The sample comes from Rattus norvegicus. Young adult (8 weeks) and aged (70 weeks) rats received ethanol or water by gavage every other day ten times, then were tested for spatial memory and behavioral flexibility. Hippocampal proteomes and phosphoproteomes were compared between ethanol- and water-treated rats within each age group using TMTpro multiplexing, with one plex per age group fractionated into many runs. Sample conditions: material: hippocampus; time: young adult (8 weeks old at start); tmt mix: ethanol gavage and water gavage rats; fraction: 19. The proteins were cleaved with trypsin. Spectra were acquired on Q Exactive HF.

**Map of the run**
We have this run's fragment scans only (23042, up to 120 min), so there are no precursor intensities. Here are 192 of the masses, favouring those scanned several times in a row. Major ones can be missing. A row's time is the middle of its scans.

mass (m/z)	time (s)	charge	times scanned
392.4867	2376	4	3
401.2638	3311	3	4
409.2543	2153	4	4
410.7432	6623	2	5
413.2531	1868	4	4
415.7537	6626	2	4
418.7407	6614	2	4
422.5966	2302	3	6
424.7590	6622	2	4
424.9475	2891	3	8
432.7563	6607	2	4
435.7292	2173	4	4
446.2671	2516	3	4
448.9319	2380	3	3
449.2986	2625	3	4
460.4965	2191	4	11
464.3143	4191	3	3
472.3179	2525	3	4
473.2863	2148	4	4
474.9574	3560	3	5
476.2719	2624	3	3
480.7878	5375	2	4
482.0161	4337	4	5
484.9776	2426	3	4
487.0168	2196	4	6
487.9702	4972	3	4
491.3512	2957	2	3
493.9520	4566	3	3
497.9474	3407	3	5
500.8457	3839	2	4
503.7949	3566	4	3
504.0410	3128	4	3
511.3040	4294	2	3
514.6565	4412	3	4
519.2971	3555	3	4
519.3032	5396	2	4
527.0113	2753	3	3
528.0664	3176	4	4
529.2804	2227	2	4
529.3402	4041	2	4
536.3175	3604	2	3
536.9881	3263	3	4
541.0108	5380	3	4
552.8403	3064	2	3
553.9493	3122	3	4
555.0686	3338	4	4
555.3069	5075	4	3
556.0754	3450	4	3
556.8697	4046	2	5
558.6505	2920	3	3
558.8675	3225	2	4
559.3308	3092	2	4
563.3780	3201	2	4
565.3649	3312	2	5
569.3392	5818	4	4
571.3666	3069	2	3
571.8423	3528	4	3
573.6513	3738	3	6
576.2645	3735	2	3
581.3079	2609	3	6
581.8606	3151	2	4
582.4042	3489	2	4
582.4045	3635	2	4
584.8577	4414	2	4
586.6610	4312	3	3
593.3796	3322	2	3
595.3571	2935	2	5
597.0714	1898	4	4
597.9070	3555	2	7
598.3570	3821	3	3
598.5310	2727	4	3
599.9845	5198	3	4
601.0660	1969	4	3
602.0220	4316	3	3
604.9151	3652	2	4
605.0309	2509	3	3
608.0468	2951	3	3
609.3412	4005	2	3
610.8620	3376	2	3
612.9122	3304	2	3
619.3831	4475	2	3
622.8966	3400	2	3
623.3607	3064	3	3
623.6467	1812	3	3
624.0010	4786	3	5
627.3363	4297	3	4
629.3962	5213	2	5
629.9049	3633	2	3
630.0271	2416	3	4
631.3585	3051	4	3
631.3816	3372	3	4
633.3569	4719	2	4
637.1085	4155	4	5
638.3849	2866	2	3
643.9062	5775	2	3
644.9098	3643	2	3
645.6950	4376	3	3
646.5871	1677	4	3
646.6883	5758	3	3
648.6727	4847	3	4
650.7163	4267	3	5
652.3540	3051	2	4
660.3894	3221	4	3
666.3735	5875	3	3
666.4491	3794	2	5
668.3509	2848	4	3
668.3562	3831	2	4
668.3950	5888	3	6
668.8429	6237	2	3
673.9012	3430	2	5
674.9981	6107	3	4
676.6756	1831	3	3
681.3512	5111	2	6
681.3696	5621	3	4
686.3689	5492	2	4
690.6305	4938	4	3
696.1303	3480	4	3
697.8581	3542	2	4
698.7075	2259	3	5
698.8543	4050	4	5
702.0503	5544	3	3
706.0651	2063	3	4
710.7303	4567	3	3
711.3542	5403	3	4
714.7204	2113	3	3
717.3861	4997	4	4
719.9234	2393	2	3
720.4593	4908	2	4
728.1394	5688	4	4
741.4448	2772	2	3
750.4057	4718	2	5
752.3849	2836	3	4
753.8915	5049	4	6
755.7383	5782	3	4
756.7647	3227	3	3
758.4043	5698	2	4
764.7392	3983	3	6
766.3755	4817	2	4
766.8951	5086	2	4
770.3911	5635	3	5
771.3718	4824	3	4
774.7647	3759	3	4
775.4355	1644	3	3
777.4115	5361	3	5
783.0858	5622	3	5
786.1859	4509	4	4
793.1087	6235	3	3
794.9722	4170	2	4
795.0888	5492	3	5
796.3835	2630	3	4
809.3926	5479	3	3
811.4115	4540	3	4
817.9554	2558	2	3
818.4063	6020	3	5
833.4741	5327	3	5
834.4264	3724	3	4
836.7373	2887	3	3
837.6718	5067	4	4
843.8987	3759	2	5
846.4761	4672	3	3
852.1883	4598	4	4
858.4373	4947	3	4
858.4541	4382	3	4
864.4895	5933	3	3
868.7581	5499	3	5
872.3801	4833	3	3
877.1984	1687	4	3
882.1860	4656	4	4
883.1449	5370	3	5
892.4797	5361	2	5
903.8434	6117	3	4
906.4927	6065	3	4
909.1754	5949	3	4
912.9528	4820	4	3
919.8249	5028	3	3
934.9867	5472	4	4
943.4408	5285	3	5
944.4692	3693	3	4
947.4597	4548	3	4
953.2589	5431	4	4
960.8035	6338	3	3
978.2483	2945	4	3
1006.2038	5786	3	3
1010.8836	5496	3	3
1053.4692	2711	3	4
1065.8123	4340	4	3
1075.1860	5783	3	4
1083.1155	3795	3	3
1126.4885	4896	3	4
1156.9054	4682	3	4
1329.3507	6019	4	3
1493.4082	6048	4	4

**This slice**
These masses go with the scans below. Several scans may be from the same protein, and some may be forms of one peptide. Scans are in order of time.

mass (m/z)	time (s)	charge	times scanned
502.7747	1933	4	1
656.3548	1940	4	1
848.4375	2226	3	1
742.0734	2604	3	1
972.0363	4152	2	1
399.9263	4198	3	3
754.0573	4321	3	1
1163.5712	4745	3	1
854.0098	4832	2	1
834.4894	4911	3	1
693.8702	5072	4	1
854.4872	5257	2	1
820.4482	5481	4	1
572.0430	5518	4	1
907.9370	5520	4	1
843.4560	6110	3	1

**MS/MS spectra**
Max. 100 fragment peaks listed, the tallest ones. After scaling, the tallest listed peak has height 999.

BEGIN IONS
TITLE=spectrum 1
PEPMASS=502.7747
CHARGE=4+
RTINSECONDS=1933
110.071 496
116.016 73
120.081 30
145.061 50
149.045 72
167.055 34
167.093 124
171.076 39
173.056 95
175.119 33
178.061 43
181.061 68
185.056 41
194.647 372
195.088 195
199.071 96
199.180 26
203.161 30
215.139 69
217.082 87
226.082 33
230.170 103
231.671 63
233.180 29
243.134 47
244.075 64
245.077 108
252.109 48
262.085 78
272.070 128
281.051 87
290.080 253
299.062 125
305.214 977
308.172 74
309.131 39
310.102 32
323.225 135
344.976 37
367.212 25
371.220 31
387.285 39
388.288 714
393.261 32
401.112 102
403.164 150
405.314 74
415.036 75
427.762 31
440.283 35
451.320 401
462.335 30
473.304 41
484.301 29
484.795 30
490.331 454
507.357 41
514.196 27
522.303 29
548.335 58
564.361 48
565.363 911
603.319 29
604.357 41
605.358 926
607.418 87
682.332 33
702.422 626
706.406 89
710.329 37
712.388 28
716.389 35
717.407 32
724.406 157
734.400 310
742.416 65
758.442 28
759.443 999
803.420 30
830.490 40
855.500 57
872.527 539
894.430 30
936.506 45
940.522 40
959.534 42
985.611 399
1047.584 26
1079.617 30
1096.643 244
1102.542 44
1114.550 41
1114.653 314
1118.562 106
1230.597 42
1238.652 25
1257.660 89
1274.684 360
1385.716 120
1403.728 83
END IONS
Rank 1: (tmtpro)-KGDEC(cam)ELLGHNK(tmtpro) (90%); else K(tmtpro)GDEC(cam)ELLGHNK(tmtpro) (5%)
Localization is not certain.
Peak labels (first sequence):
Imm-H	110.071
internal-GD-CO	145.061
internal-GH-CO	167.093
internal-GD	173.056
internal-GH	195.088
internal-EL-CO	215.139
internal-DE-CO	217.082
internal-EL	243.134
internal-DE	245.077
internal-HN	252.109
internal-EC(cam)-CO	262.085
internal-EC(cam)-H2O	272.070
internal-EC(cam)	290.080
tag ion	305.214
internal-LGH	308.172
internal-GHN	309.131
internal-C(cam)EL	403.164
a1	405.314
y1	451.320
a2	462.335
b2-NH3	473.304
y6-NH3++	484.795
b2	490.331
y2-NH3	548.335
y2	565.363
b3	605.358
y3	702.422
a4	706.406
b4-H2O	716.389
b4	734.400
y4-NH3	742.416
y4	759.443
y5-NH3	855.500
y5	872.527
b5	894.430
y6	985.611
y7-H2O	1096.643
y7	1114.653
y8-NH3	1257.660
y8	1274.684
y9-H2O	1385.716
y9	1403.728

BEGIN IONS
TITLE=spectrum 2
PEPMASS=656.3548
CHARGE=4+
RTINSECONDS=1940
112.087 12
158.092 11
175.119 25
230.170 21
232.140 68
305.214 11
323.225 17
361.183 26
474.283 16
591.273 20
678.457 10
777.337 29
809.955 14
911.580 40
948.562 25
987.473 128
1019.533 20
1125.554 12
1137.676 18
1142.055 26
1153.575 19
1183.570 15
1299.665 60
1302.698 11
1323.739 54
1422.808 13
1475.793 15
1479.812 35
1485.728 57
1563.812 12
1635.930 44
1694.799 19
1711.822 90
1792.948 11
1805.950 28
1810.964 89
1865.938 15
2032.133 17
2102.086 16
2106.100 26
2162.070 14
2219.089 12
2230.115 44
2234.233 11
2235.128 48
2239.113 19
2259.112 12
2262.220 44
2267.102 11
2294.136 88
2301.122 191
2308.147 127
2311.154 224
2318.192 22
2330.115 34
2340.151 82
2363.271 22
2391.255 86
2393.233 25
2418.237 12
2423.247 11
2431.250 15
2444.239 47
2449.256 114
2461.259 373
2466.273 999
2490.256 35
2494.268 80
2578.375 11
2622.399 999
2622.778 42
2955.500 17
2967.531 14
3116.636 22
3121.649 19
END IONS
Rank 1: (tmtpro)-SSK(tmtpro)PEGEVGRPLGETEEGR (99%)
Peak labels:
Imm-R-NH3	112.087
y1-NH3	158.092
y1	175.119
y2	232.140
tag ion	305.214
y3	361.183
y5	591.273
y7	777.337
b10-NH3++	809.955
b3	911.580
y9	987.473
y10-H2O	1125.554
b5	1137.676
y11-NH3	1183.570
y12	1299.665
b7	1323.739
b8	1422.808
y14	1485.728
b10	1635.930
y16-NH3	1694.799
y16	1711.822
b14	2032.133
a16	2234.233
b16	2262.220
a17	2363.271
b17	2391.255
b18-NH3	2431.250
parent	2622.399

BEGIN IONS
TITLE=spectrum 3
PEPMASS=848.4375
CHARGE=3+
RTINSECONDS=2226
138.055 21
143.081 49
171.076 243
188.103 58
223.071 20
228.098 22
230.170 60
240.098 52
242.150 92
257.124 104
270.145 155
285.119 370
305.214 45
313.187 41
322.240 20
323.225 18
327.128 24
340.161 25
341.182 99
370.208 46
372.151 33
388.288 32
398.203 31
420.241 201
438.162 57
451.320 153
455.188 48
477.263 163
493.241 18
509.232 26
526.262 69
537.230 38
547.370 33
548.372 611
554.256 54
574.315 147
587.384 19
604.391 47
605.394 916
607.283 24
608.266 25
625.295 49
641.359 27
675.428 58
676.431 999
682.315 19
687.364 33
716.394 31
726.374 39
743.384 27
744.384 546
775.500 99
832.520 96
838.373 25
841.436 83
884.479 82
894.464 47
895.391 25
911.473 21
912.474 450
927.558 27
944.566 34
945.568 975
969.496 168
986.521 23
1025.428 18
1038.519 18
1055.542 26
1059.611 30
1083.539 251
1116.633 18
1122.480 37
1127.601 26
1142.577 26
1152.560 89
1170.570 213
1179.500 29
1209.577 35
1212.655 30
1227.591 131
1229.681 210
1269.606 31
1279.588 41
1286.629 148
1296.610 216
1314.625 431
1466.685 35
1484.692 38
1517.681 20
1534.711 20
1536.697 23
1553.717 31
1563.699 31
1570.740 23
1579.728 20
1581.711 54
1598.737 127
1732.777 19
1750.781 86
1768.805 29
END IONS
Rank 1: (tmtpro)-DGPP(ox)GPAGNSGSP(ox)GNP(ox)GVAGPK(tmtpro) (75%)
Peak labels:
internal-P(ox)G-CO	143.081
internal-P(ox)G	171.076
internal-NP(ox)	228.098
internal-P(ox)GV	270.145
internal-P(ox)GN	285.119
tag ion	305.214
internal-PAGN	340.161
internal-P(ox)GVA	341.182
internal-SP(ox)GN	372.151
internal-P(ox)GVAG	398.203
b1	420.241
y1	451.320
internal-P(ox)GNP(ox)G	455.188
b2	477.263
internal-PP(ox)GPAG	493.241
y2	548.372
internal-P(ox)GNP(ox)GV	554.256
b3	574.315
y3-H2O	587.384
y3	605.394
y4	676.431
b4	687.364
a5	716.394
b5-H2O	726.374
b5	744.384
y5	775.500
y6	832.520
b6	841.436
a7	884.479
b7-H2O	894.464
b7	912.474
y7	945.568
b8	969.496
a9	1055.542
y8	1059.611
b9	1083.539
y9	1116.633
a10	1142.577
b10-H2O	1152.560
b10	1170.570
b11-H2O	1209.577
y10-NH3	1212.655
b11	1227.591
y10	1229.681
a12	1286.629
b12-H2O	1296.610
b12	1314.625
b14-H2O	1466.685
b14	1484.692
a15	1570.740
b15-NH3	1581.711
b15	1598.737
b17-H2O	1750.781
b17	1768.805

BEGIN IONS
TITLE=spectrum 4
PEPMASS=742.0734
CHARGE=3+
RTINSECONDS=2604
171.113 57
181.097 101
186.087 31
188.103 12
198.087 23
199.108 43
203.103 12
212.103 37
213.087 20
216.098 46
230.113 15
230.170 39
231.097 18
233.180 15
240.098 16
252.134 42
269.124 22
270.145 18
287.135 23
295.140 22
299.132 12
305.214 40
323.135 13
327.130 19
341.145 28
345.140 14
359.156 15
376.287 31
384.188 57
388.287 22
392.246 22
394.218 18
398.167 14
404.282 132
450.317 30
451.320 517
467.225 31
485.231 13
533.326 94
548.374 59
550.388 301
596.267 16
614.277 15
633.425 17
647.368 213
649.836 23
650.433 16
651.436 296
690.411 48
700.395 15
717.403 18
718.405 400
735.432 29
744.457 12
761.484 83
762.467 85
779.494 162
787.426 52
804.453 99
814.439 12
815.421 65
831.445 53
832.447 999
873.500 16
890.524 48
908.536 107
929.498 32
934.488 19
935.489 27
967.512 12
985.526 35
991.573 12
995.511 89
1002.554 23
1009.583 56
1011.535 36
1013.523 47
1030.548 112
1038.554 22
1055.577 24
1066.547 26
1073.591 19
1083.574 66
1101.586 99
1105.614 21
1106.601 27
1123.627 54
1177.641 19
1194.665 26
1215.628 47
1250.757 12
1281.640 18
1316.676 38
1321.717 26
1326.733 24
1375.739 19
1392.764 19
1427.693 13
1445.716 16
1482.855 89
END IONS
Rank 1: (tmtpro)-VENANPTANTEQTVK(tmtpro) (99%)
Peak labels:
internal-PT-CO	171.113
internal-PT-H2O	181.097
internal-NA	186.087
internal-NT-CO	188.103
internal-NT-H2O	198.087
internal-PT	199.108
internal-TE-CO	203.103
internal-NP	212.103
internal-TE-H2O	213.087
internal-NT	216.098
internal-QT	230.113
internal-TE	231.097
internal-PTA-H2O	252.134
internal-TAN-H2O	269.124
internal-PTA	270.145
internal-TAN	287.135
tag ion	305.214
internal-NTE-H2O	327.130
internal-TEQ-H2O	341.145
internal-NTE	345.140
internal-TEQ	359.156
a1	376.287
internal-ANPT	384.188
b1	404.282
y1	451.320
internal-PTANT	485.231
b2	533.326
y2	550.388
internal-PTANTE	614.277
y3-H2O	633.425
b3	647.368
y3	651.436
a4	690.411
b4-H2O	700.395
b4	718.405
y4-H2O	761.484
y4-NH3	762.467
y4	779.494
a5	804.453
b5-H2O	814.439
b5-NH3	815.421
b5	832.447
y5-H2O	890.524
y5	908.536
b6	929.498
y6-H2O	991.573
a7	1002.554
y6	1009.583
b7-NH3	1013.523
b7	1030.548
a8	1073.591
b8-H2O	1083.574
b8	1101.586
y7-H2O	1105.614
y7-NH3	1106.601
y7	1123.627
y8-NH3	1177.641
y8	1194.665
b9	1215.628
b10	1316.676
y10-NH3	1375.739
y10	1392.764
b11	1445.716

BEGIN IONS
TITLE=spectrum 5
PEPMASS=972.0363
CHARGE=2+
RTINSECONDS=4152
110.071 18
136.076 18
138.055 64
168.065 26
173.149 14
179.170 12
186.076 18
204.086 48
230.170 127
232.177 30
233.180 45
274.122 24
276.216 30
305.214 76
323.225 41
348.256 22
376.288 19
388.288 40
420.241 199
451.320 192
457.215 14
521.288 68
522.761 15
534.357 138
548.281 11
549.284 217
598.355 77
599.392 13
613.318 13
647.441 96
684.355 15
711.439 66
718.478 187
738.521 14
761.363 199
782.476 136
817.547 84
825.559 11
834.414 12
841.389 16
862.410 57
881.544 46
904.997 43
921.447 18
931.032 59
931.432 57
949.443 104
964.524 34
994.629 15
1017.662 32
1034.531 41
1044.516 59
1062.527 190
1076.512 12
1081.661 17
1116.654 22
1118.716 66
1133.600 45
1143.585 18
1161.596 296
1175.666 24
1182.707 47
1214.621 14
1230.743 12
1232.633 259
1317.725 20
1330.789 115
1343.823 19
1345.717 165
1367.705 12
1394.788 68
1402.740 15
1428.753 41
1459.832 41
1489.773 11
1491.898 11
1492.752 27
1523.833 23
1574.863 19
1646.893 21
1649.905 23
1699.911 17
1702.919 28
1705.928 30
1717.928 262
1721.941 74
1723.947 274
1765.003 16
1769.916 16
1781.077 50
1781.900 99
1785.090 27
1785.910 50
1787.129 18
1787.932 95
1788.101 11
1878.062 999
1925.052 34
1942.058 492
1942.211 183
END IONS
Rank 1: (tmtpro)-DEPDTSLVALM(ox)K(tmtpro) (99%)
Peak labels:
tag ion	305.214
b1	420.241
y1	451.320
a2	521.288
y2-CH4SO	534.357
b2	549.284
y2	598.355
internal-PDTSLV	613.318
y3-CH4SO	647.441
y3	711.439
y4-CH4SO	718.478
b4	761.363
y4	782.476
y5-CH4SO	817.547
a5	834.414
b5	862.410
y5	881.544
a6	921.447
b6-H2O	931.432
b6	949.443
y6	994.629
y7-CH4SO	1017.662
a7	1034.531
b7-H2O	1044.516
b7	1062.527
y7	1081.661
y8-CH4SO	1118.716
a8	1133.600
b8-H2O	1143.585
b8	1161.596
y8	1182.707
b9-H2O	1214.621
b9	1232.633
a10	1317.725
y10-CH4SO	1330.789
b10	1345.717
y10	1394.788
b11-CH4SO	1428.753
y11-CH4SO	1459.832
b11	1492.752
y11	1523.833

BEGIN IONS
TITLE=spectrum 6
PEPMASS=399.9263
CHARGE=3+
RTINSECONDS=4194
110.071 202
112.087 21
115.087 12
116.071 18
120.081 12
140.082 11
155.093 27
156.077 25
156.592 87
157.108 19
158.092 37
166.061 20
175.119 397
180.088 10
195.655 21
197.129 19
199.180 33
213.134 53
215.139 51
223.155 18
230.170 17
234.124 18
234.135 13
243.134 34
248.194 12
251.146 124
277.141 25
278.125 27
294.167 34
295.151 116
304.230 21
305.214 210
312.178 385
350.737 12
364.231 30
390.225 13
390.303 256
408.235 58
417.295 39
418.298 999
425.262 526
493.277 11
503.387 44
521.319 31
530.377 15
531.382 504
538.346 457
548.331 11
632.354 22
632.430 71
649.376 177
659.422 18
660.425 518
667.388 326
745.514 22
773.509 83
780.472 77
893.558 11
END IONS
Rank 1: (tmtpro)-LLELLHR (50%); else (tmtpro)-ILELLHR (50%)
Leucine and isoleucine cannot be told apart here.
Peak labels (first sequence):
Imm-H	110.071
Imm-R-NH3	112.087
y2++	156.592
y1-H2O	157.108
y1-NH3	158.092
y1	175.119
y3++	213.134
internal-LE-CO	215.139
internal-LE	243.134
y2-H2O	294.167
y2-NH3	295.151
tag ion	305.214
y2	312.178
a1	390.303
y3-NH3	408.235
b1	418.298
y3	425.262
internal-ELLH	493.277
a2	503.387
y4-NH3	521.319
b2	531.382
y4	538.346
a3	632.430
y5-H2O	649.376
b3	660.425
y5	667.388
a4	745.514
b4	773.509
y6	780.472

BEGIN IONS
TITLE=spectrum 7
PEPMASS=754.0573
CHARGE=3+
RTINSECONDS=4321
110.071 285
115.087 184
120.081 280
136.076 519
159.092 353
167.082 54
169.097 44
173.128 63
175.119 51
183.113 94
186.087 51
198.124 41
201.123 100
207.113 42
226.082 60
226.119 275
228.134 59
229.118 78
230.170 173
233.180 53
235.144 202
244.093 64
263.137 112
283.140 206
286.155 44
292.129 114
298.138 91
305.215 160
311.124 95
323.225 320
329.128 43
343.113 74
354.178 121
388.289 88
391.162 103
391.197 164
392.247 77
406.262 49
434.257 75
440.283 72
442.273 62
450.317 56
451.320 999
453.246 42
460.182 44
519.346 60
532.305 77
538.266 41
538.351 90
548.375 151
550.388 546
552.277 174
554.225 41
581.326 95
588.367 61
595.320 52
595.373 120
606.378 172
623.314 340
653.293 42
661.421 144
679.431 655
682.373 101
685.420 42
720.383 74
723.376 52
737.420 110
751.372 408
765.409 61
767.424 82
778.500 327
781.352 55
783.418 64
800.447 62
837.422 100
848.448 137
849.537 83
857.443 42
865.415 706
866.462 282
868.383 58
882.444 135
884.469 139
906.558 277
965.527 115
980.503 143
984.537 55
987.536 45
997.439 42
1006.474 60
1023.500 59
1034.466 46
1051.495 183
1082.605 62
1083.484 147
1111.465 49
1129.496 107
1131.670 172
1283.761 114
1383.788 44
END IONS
Rank 1: VYQFDQSFNPQGAVEVK(tmtpro) (99%)
Peak labels:
Imm-F	120.081
Imm-Y	136.076
internal-GAV	228.134
a2	235.144
b2	263.137
internal-PQG	283.140
tag ion	305.215
internal-PQGA	354.178
internal-QFD	391.162
b3	391.197
y1	451.320
internal-PQGAV	453.246
b4	538.266
y2	550.388
internal-YQFD	554.225
b5	653.293
y3-H2O	661.421
y3	679.431
y4	778.500
b6	781.352
y5	849.537
b7	868.383
y6	906.558
b8-H2O	997.439
b9	1129.496
y8	1131.670

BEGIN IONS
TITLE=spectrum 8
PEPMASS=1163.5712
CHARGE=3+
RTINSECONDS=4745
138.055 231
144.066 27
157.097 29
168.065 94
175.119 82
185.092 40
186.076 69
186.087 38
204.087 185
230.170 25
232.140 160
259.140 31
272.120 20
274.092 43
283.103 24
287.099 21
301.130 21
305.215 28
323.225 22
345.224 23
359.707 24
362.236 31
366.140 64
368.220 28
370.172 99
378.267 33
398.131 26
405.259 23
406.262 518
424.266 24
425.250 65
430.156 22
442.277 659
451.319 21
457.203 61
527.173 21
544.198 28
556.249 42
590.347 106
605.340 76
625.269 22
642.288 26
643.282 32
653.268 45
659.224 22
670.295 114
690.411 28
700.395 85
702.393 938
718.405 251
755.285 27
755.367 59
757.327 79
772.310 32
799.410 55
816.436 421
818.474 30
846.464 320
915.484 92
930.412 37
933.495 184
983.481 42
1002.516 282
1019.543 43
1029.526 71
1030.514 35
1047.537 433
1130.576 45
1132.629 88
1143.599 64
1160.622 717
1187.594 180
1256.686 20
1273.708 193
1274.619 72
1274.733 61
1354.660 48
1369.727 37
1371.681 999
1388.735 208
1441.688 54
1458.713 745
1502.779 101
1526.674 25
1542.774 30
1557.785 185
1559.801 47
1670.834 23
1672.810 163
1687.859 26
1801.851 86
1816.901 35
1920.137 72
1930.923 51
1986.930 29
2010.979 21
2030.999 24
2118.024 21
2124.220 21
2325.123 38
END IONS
Rank 1: (tmtpro)-TPSQQSNILDNGQEDVSPSGQWNPYPLGR (99%)
Peak labels:
internal-PS-CO	157.097
y1	175.119
internal-PS	185.092
internal-GQ	186.087
y2	232.140
internal-DNG	287.099
internal-WN	301.130
tag ion	305.215
y3	345.224
internal-PSGQ	370.172
a1	378.267
b1	406.262
y4-H2O	424.266
y4-NH3	425.250
internal-GQED	430.156
y4	442.277
internal-PSGQW	556.249
b3	590.347
y5	605.340
internal-PSQQSN	642.288
internal-PSGQWN	670.295
a4	690.411
b4-H2O	700.395
y6	702.393
b4	718.405
y7-NH3	799.410
y7	816.436
a5	818.474
b5	846.464
b6-H2O	915.484
b6	933.495
y8	1002.516
a7	1019.543
b7-H2O	1029.526
b7-NH3	1030.514
b7	1047.537
y9	1130.576
a8	1132.629
b8-NH3	1143.599
b8	1160.622
y10	1187.594
b9-NH3	1256.686
b9	1273.708
y11	1274.619
y12-NH3	1354.660
y12	1371.681
b10	1388.735
y13-NH3	1441.688
y13	1458.713
b11	1502.779
b12-NH3	1542.774
y14	1557.785
b12	1559.801
b13-NH3	1670.834
y15	1672.810
b13	1687.859
y16	1801.851
b14	1816.901
y18	1986.930
b16	2030.999
b17	2118.024

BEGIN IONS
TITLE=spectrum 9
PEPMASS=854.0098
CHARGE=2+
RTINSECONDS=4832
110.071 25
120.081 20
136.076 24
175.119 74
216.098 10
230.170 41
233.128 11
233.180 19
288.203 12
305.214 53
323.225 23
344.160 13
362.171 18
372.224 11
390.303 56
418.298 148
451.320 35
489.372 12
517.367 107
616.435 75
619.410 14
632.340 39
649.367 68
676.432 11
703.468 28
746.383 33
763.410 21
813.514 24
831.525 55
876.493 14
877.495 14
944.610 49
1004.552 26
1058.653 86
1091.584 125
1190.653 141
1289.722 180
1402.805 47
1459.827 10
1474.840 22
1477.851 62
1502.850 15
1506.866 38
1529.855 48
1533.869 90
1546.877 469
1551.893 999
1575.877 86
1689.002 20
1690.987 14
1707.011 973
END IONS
Rank 1: (tmtpro)-LVVSQLNPYTLR (99%)
Peak labels:
Imm-Y	136.076
y1	175.119
y2	288.203
tag ion	305.214
internal-PYT-H2O	344.160
internal-PYT	362.171
y3-NH3	372.224
a1	390.303
b1	418.298
a2	489.372
b2	517.367
b3	616.435
y5-NH3	632.340
y5	649.367
b4	703.468
y6-NH3	746.383
y6	763.410
b5-H2O	813.514
b5	831.525
y7	876.493
y7 isotope	877.495
b6	944.610
y8	1004.552
b7	1058.653
y9	1091.584
y10	1190.653
y11	1289.722
parent	1707.011

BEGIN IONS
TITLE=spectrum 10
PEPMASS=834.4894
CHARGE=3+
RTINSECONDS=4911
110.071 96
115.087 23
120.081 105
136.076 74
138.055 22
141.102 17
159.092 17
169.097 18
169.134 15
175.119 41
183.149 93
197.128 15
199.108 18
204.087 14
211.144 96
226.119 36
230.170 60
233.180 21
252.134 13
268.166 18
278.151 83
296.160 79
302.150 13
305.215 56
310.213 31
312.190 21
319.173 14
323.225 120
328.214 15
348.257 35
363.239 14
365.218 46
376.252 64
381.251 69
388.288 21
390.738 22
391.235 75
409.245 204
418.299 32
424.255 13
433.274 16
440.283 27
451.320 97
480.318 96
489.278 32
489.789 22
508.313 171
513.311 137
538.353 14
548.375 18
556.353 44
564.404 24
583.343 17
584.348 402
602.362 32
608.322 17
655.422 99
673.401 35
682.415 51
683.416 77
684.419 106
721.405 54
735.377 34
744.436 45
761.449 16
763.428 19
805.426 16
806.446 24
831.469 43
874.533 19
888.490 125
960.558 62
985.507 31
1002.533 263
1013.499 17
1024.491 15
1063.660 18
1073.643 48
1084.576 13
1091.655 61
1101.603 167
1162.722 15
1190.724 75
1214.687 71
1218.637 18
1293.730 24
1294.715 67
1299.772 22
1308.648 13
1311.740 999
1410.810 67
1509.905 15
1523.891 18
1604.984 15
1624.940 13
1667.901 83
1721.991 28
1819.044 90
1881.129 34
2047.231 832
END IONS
Rank 1: (tmtpro)-AHAVPPTLVPLVNGSAALGLSGR (99%)
Peak labels:
Imm-H	110.071
internal-VP-CO	169.134
y1	175.119
internal-PL-CO	183.149
internal-VP	197.128
internal-PT	199.108
internal-PL	211.144
internal-AVP	268.166
internal-PPT-H2O	278.151
internal-PPT	296.160
y3-NH3	302.150
tag ion	305.215
internal-LVP	310.213
internal-PTL	312.190
y3	319.173
a1	348.257
internal-AVPP	365.218
b1	376.252
b5++	390.738
internal-PPTL	409.245
internal-PLVN	424.255
y5	489.278
b7++	489.789
internal-PPTLV	508.313
b2	513.311
a3	556.353
b3	584.348
y6	602.362
a4	655.422
y7	673.401
b4	683.416
y8	744.436
y9	831.469
y10	888.490
b7-H2O	960.558
y11-NH3	985.507
y11	1002.533
a8	1063.660
b8-H2O	1073.643
y12-NH3	1084.576
b8	1091.655
y12	1101.603
a9	1162.722
b9	1190.724
y13	1214.687
y14-H2O	1293.730
y14-NH3	1294.715
y14	1311.740
y15	1410.810
y16	1523.891
y17	1624.940
y18	1721.991
y19	1819.044

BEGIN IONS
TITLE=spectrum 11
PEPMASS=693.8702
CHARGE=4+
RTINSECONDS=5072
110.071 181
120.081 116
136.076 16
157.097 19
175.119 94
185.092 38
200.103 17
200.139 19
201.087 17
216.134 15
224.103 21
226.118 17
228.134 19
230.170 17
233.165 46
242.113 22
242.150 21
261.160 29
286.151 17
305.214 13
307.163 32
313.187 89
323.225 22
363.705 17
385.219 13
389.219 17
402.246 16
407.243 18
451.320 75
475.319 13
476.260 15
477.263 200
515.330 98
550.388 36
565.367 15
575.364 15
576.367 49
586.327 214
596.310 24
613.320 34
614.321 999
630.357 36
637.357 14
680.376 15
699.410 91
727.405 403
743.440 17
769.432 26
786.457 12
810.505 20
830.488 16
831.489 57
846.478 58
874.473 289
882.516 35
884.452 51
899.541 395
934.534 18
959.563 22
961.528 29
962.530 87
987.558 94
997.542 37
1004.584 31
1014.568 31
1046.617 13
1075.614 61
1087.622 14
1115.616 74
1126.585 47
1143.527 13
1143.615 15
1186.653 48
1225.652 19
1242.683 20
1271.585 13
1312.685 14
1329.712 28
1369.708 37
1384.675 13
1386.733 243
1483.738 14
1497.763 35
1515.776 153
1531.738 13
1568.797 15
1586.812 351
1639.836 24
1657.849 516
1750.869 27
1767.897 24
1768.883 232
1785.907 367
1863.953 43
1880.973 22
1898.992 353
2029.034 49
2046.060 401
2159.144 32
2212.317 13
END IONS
Rank 1: (tmtpro)-GDHIFLQAAEGSVEDIRDIVQR (99%)
Peak labels:
Imm-H	110.071
Imm-F	120.081
y1	175.119
internal-QA	200.103
internal-VQ-CO	200.139
internal-AE	201.087
internal-VQ	228.134
internal-IF-CO	233.165
internal-LQ	242.150
internal-IF	261.160
y2-NH3	286.151
tag ion	305.214
internal-LQA	313.187
y3-NH3	385.219
internal-FLQ	389.219
y3	402.246
b2	477.263
y4	515.330
a3	586.327
b3-H2O	596.310
b3	614.321
y5	630.357
a4	699.410
b4	727.405
y6-NH3	769.432
y6	786.457
a5	846.478
b5	874.473
y7-NH3	882.516
y16-H2O++	884.452
y7	899.541
a6	959.563
b6	987.558
y8-NH3	997.542
y8	1014.568
a7	1087.622
b7	1115.616
y9-NH3	1126.585
y9	1143.615
b8	1186.653
y10-NH3	1225.652
y10	1242.683
y11-NH3	1312.685
y11	1329.712
b10-NH3	1369.708
b10	1386.733
y13-H2O	1497.763
y13	1515.776
y14-H2O	1568.797
y14	1586.812
y15-H2O	1639.836
y15	1657.849
y16-H2O	1767.897
y16-NH3	1768.883
y16	1785.907
y17-H2O	1880.973
y17	1898.992
y18-NH3	2029.034
y18	2046.060
y19	2159.144

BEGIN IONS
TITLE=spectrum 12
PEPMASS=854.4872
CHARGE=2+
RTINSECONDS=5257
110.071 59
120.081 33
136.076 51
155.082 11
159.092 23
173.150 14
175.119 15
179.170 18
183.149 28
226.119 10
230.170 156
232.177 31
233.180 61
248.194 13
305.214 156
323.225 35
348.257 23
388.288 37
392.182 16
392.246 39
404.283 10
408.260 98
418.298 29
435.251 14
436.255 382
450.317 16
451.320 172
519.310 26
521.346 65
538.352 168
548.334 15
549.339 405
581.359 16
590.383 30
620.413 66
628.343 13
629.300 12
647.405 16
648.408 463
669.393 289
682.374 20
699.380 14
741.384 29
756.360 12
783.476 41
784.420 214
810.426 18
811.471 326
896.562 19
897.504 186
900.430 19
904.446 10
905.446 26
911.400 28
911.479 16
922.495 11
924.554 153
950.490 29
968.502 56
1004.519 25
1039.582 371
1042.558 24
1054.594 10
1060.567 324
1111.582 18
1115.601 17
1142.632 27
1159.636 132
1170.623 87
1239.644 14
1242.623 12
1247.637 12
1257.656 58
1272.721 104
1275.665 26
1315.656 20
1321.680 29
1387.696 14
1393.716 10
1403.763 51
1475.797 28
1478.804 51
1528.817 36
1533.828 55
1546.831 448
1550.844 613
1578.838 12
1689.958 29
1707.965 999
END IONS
Rank 1: (tmtpro)-MLVYLDMSK(tmtpro) (99%)
Peak labels:
Imm-Y	136.076
tag ion	305.214
internal-YLD	392.182
a1	408.260
b1	436.255
y1	451.320
a2	521.346
y2	538.352
b2	549.339
a3	620.413
b3	648.408
y3	669.393
a4	783.476
y4	784.420
b4	811.471
a5	896.562
y5	897.504
b5	924.554
b6	1039.582
y6-H2O	1042.558
y6	1060.567
a7	1142.632
y7	1159.636
b7	1170.623
b8-H2O	1239.644
b8	1257.656
y8	1272.721
parent	1707.965

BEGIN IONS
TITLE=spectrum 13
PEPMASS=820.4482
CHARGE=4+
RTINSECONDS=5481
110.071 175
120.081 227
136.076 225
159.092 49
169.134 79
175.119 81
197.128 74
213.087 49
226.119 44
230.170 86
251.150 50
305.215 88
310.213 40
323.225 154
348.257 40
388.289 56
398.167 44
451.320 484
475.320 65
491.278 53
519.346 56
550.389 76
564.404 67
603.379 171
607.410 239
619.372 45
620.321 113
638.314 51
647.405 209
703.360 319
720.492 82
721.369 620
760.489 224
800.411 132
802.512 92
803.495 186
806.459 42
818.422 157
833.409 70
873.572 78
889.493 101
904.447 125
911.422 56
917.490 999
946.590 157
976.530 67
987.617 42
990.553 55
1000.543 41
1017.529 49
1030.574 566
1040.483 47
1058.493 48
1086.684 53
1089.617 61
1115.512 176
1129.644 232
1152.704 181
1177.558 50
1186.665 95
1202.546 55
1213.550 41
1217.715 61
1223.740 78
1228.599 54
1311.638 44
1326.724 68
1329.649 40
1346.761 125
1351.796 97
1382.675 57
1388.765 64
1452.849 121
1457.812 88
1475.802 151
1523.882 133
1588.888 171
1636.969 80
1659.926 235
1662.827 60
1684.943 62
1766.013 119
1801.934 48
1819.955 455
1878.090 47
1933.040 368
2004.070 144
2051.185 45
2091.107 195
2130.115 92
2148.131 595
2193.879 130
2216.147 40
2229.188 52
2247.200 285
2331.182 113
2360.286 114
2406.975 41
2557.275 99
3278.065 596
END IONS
Rank 1: (tmtpro)-GEETPVIVGSALC(cam)ALEQ(deam)RDPELGVK(tmtpro) at M+2 (90%)
Peak labels:
internal-PV-CO	169.134
internal-PV	197.128
internal-DP	213.087
tag ion	305.215
internal-PVI	310.213
y1	451.320
b2	491.278
y2	550.389
y3	607.410
b3	620.321
b4-H2O	703.360
y4	720.492
b4	721.369
b5-H2O	800.411
b5	818.422
a6	889.493
b6	917.490
y6	946.590
b7	1030.574
b8	1129.644
b9	1186.665
y8	1217.715
b11-H2O	1326.724
y9	1346.761
b12	1457.812
y10	1475.802
y11	1588.888
y12	1659.926
y13	1819.955
y14	1933.040
y15	2004.070
y16	2091.107
y17-H2O	2130.115
y17	2148.131
b18	2216.147
y18-H2O	2229.188
y18	2247.200
b19	2331.182
y19	2360.286
b21	2557.275

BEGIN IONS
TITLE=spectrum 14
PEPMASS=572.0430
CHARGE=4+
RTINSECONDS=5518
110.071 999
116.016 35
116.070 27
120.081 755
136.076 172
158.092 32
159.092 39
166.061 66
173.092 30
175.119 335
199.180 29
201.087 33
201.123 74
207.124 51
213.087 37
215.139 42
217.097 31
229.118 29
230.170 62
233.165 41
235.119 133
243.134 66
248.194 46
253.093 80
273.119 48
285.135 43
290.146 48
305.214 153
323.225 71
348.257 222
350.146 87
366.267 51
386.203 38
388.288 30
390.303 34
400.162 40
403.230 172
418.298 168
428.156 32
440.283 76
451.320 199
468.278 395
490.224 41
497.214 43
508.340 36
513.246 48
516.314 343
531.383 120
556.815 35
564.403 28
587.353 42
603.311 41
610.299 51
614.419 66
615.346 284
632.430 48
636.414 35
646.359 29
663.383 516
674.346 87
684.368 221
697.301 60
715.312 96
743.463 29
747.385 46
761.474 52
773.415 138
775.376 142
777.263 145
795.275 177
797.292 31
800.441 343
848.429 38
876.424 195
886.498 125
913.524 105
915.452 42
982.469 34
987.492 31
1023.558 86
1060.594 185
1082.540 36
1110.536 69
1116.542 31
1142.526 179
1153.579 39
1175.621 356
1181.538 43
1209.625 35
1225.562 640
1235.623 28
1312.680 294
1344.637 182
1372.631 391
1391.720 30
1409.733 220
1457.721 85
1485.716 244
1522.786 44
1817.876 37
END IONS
Rank 1: (tmtpro)-YFC(cam)TPHDFLHFLLDR (99%)
Peak labels:
Imm-H	110.071
Imm-F	120.081
Imm-Y	136.076
y1-NH3	158.092
y1	175.119
internal-LD-CO	201.123
internal-PH-CO	207.124
internal-LD	229.118
internal-PH	235.119
internal-HD	253.093
y2-NH3	273.119
internal-HF	285.135
y2	290.146
tag ion	305.214
internal-PHD	350.146
y3-NH3	386.203
internal-HDF	400.162
y3	403.230
a1	440.283
b1	468.278
internal-PHDF	497.214
internal-HDFL	513.246
y4	516.314
a2	587.353
internal-PHDFL	610.299
b2	615.346
y5-NH3	646.359
y5	663.383
a3	747.385
b3	775.376
y6	800.441
a4	848.429
b4	876.424
y7	913.524
y8	1060.594
a6	1082.540
b6	1110.536
y9	1175.621
b7	1225.562
y10	1312.680
a8	1344.637
b8	1372.631
y11-H2O	1391.720
y11	1409.733
a9	1457.721
b9	1485.716
y14	1817.876

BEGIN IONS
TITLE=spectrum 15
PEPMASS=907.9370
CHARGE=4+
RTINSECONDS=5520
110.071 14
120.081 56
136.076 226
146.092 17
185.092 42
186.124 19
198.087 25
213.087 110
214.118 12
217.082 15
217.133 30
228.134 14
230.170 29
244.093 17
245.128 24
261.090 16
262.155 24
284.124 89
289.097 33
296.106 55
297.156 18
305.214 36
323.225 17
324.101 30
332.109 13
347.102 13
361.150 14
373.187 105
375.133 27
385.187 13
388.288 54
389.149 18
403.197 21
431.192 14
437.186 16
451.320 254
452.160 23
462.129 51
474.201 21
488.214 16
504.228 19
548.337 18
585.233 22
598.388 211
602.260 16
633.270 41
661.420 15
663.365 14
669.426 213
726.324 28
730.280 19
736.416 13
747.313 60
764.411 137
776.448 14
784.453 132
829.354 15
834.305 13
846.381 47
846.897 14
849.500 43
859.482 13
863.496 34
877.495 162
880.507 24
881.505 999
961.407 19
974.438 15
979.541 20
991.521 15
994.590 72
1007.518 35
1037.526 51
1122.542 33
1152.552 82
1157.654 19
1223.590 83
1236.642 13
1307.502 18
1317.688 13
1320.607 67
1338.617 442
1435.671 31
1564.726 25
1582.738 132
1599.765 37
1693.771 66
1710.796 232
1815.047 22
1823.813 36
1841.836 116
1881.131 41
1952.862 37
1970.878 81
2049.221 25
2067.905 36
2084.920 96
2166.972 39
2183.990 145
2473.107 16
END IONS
Rank 1: TDDK(tmtpro)IC(cam)DADPFQMENVQC(cam)YLPDAFK(tmtpro) (99%)
Peak labels:
Imm-F	120.081
Imm-Y	136.076
internal-DP-CO	185.092
internal-NV-CO	186.124
internal-DP	213.087
internal-NV	214.118
b2	217.082
internal-PF-CO	217.133
internal-VQ	228.134
internal-EN	244.093
internal-PF	245.128
internal-ME	261.090
internal-ADP	284.124
internal-QC(cam)	289.097
internal-C(cam)Y-CO	296.106
tag ion	305.214
internal-C(cam)Y	324.101
b3	332.109
internal-C(cam)DA	347.102
internal-PFQ	373.187
internal-MEN	375.133
internal-IC(cam)D	389.149
internal-ADPF	431.192
internal-C(cam)YL	437.186
y1	451.320
internal-QC(cam)Y	452.160
internal-C(cam)DAD	462.129
internal-MENV	474.201
internal-DPFQ	488.214
internal-PFQM	504.228
internal-DK(tmtpro)	548.337
y2	598.388
internal-PFQME	633.270
internal-DK(tmtpro)I	661.420
internal-DDK(tmtpro)	663.365
y3	669.426
a4	736.416
internal-PFQMEN	747.313
b4	764.411
internal-DDK(tmtpro)I	776.448
y4	784.453
b12-H2O++	846.897
a5	849.500
b5-H2O	859.482
y5-H2O	863.496
b5	877.495
y5	881.505
y6	994.590
b6	1037.526
b7	1152.552
y7	1157.654
b8	1223.590
y8	1317.688
b9-H2O	1320.607
b9	1338.617
b10	1435.671
b11-H2O	1564.726
b11	1582.738
b12-NH3	1693.771
b12	1710.796
b13-H2O	1823.813
b13	1841.836
b14-H2O	1952.862
b14	1970.878
b15-NH3	2067.905
b15	2084.920
b16-NH3	2166.972
b16	2183.990

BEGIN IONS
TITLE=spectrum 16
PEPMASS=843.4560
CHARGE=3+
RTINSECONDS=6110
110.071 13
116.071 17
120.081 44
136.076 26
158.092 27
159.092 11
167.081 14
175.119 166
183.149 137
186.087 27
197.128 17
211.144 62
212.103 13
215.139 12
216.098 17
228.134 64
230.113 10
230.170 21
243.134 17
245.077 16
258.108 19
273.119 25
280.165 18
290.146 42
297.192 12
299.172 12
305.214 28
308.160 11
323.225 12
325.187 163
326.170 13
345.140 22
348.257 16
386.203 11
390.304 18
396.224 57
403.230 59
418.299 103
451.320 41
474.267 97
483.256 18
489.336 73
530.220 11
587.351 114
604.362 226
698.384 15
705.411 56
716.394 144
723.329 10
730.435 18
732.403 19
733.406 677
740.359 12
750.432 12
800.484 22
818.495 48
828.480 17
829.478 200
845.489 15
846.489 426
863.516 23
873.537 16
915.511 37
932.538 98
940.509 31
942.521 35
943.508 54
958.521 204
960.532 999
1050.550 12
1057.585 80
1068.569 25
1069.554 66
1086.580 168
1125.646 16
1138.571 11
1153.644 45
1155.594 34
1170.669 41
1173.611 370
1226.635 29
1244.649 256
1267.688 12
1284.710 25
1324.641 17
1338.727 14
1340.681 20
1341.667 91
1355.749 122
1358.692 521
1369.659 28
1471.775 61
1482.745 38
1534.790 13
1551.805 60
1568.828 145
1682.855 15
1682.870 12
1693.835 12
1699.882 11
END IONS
Rank 1: (tmtpro)-LADELNPLNASQEIELALDR (99%)
Peak labels:
y1-NH3	158.092
y1	175.119
internal-PL-CO	183.149
internal-NA	186.087
internal-PL	211.144
internal-NP	212.103
internal-EL-CO	215.139
internal-SQ	216.098
internal-LN	228.134
internal-QE-CO	230.113
internal-EL	243.134
internal-DE	245.077
internal-QE	258.108
y2-NH3	273.119
y2	290.146
internal-LNA	299.172
tag ion	305.214
internal-LNP	325.187
internal-SQE	345.140
y3-NH3	386.203
a1	390.304
internal-PLNA	396.224
y3	403.230
b1	418.299
y4	474.267
internal-PLNAS	483.256
b2	489.336
y5	587.351
b3	604.362
y6-H2O	698.384
a4	705.411
y6	716.394
b4	733.406
a5	818.495
b5-H2O	828.480
y7	829.478
b5	846.489
a6	932.538
y8-H2O	940.509
b6-H2O	942.521
b6-NH3	943.508
y8	958.521
b6	960.532
b7	1057.585
y9-H2O	1068.569
y9-NH3	1069.554
y9	1086.580
b8-NH3	1153.644
y10-H2O	1155.594
b8	1170.669
y10	1173.611
y11-H2O	1226.635
y11	1244.649
b9-NH3	1267.688
b9	1284.710
b10-NH3	1338.727
y12-H2O	1340.681
y12-NH3	1341.667
b10	1355.749
y12	1358.692
y13	1471.775
y14-NH3	1551.805
y14	1568.828
b13-NH3	1682.855
y15	1682.870
b13	1699.882

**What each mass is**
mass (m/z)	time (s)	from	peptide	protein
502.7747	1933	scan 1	(tmtpro)-KGDEC(cam)ELLGHNK(tmtpro) (site uncertain)	Tufm
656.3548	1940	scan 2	(tmtpro)-SSK(tmtpro)PEGEVGRPLGETEEGR	Sipa1l3
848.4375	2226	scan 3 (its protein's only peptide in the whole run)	(tmtpro)-DGPP(ox)GPAGNSGSP(ox)GNP(ox)GVAGPK(tmtpro) (uncertain)	Col3a1, if the peptide is right (rests on one peptide)
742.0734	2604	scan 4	(tmtpro)-VENANPTANTEQTVK(tmtpro)	Lrrc7
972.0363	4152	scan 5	(tmtpro)-DEPDTSLVALM(ox)K(tmtpro)	Ahsa1
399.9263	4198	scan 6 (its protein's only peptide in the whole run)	(tmtpro)-LLELLHR (I or L uncertain)	Thra (rests on one peptide)
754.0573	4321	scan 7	VYQFDQSFNPQGAVEVK(tmtpro)	Lrrc7
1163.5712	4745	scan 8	(tmtpro)-TPSQQSNILDNGQEDVSPSGQWNPYPLGR	Lrrc7
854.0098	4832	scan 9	(tmtpro)-LVVSQLNPYTLR	Adgrl1
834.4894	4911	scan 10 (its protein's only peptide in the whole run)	(tmtpro)-AHAVPPTLVPLVNGSAALGLSGR	Irf2bp2 (rests on one peptide)
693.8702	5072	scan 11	(tmtpro)-GDHIFLQAAEGSVEDIRDIVQR	Sipa1l3
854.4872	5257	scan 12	(tmtpro)-MLVYLDMSK(tmtpro)	Lrrc7
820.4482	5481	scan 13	(tmtpro)-GEETPVIVGSALC(cam)ALEQ(deam)RDPELGVK(tmtpro) at M+2	Tufm
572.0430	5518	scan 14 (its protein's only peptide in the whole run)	(tmtpro)-YFC(cam)TPHDFLHFLLDR	Kndc1 (rests on one peptide)
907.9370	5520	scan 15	TDDK(tmtpro)IC(cam)DADPFQMENVQC(cam)YLPDAFK(tmtpro)	Adgrl1
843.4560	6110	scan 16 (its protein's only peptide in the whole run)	(tmtpro)-LADELNPLNASQEIELALDR	Ints15 (rests on one peptide)

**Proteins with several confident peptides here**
- Scans 1 and 13: 2 peptides of Elongation factor Tu, mitochondrial (Tufm, P85834). These scans cover residues 210-234 and 286-297 of its 452 residues.
- Scans 2 and 11: 2 peptides of Signal-induced proliferation-associated 1 like 3 (Sipa1l3, F1LYG2). These scans cover residues 300-318 and 927-948 of its 1776 residues.
- Scans 4, 7, 8 and 12: 4 peptides of Leucine-rich repeat-containing protein 7 (Lrrc7, P70587). These scans cover residues 231-239, 596-610, 1027-1043 and 1286-1314 of its 1490 residues.
- Scans 9 and 15: 2 peptides of Adhesion G protein-coupled receptor L1 (Adgrl1, O88917). These scans cover residues 66-90 and 290-301 of its 1515 residues.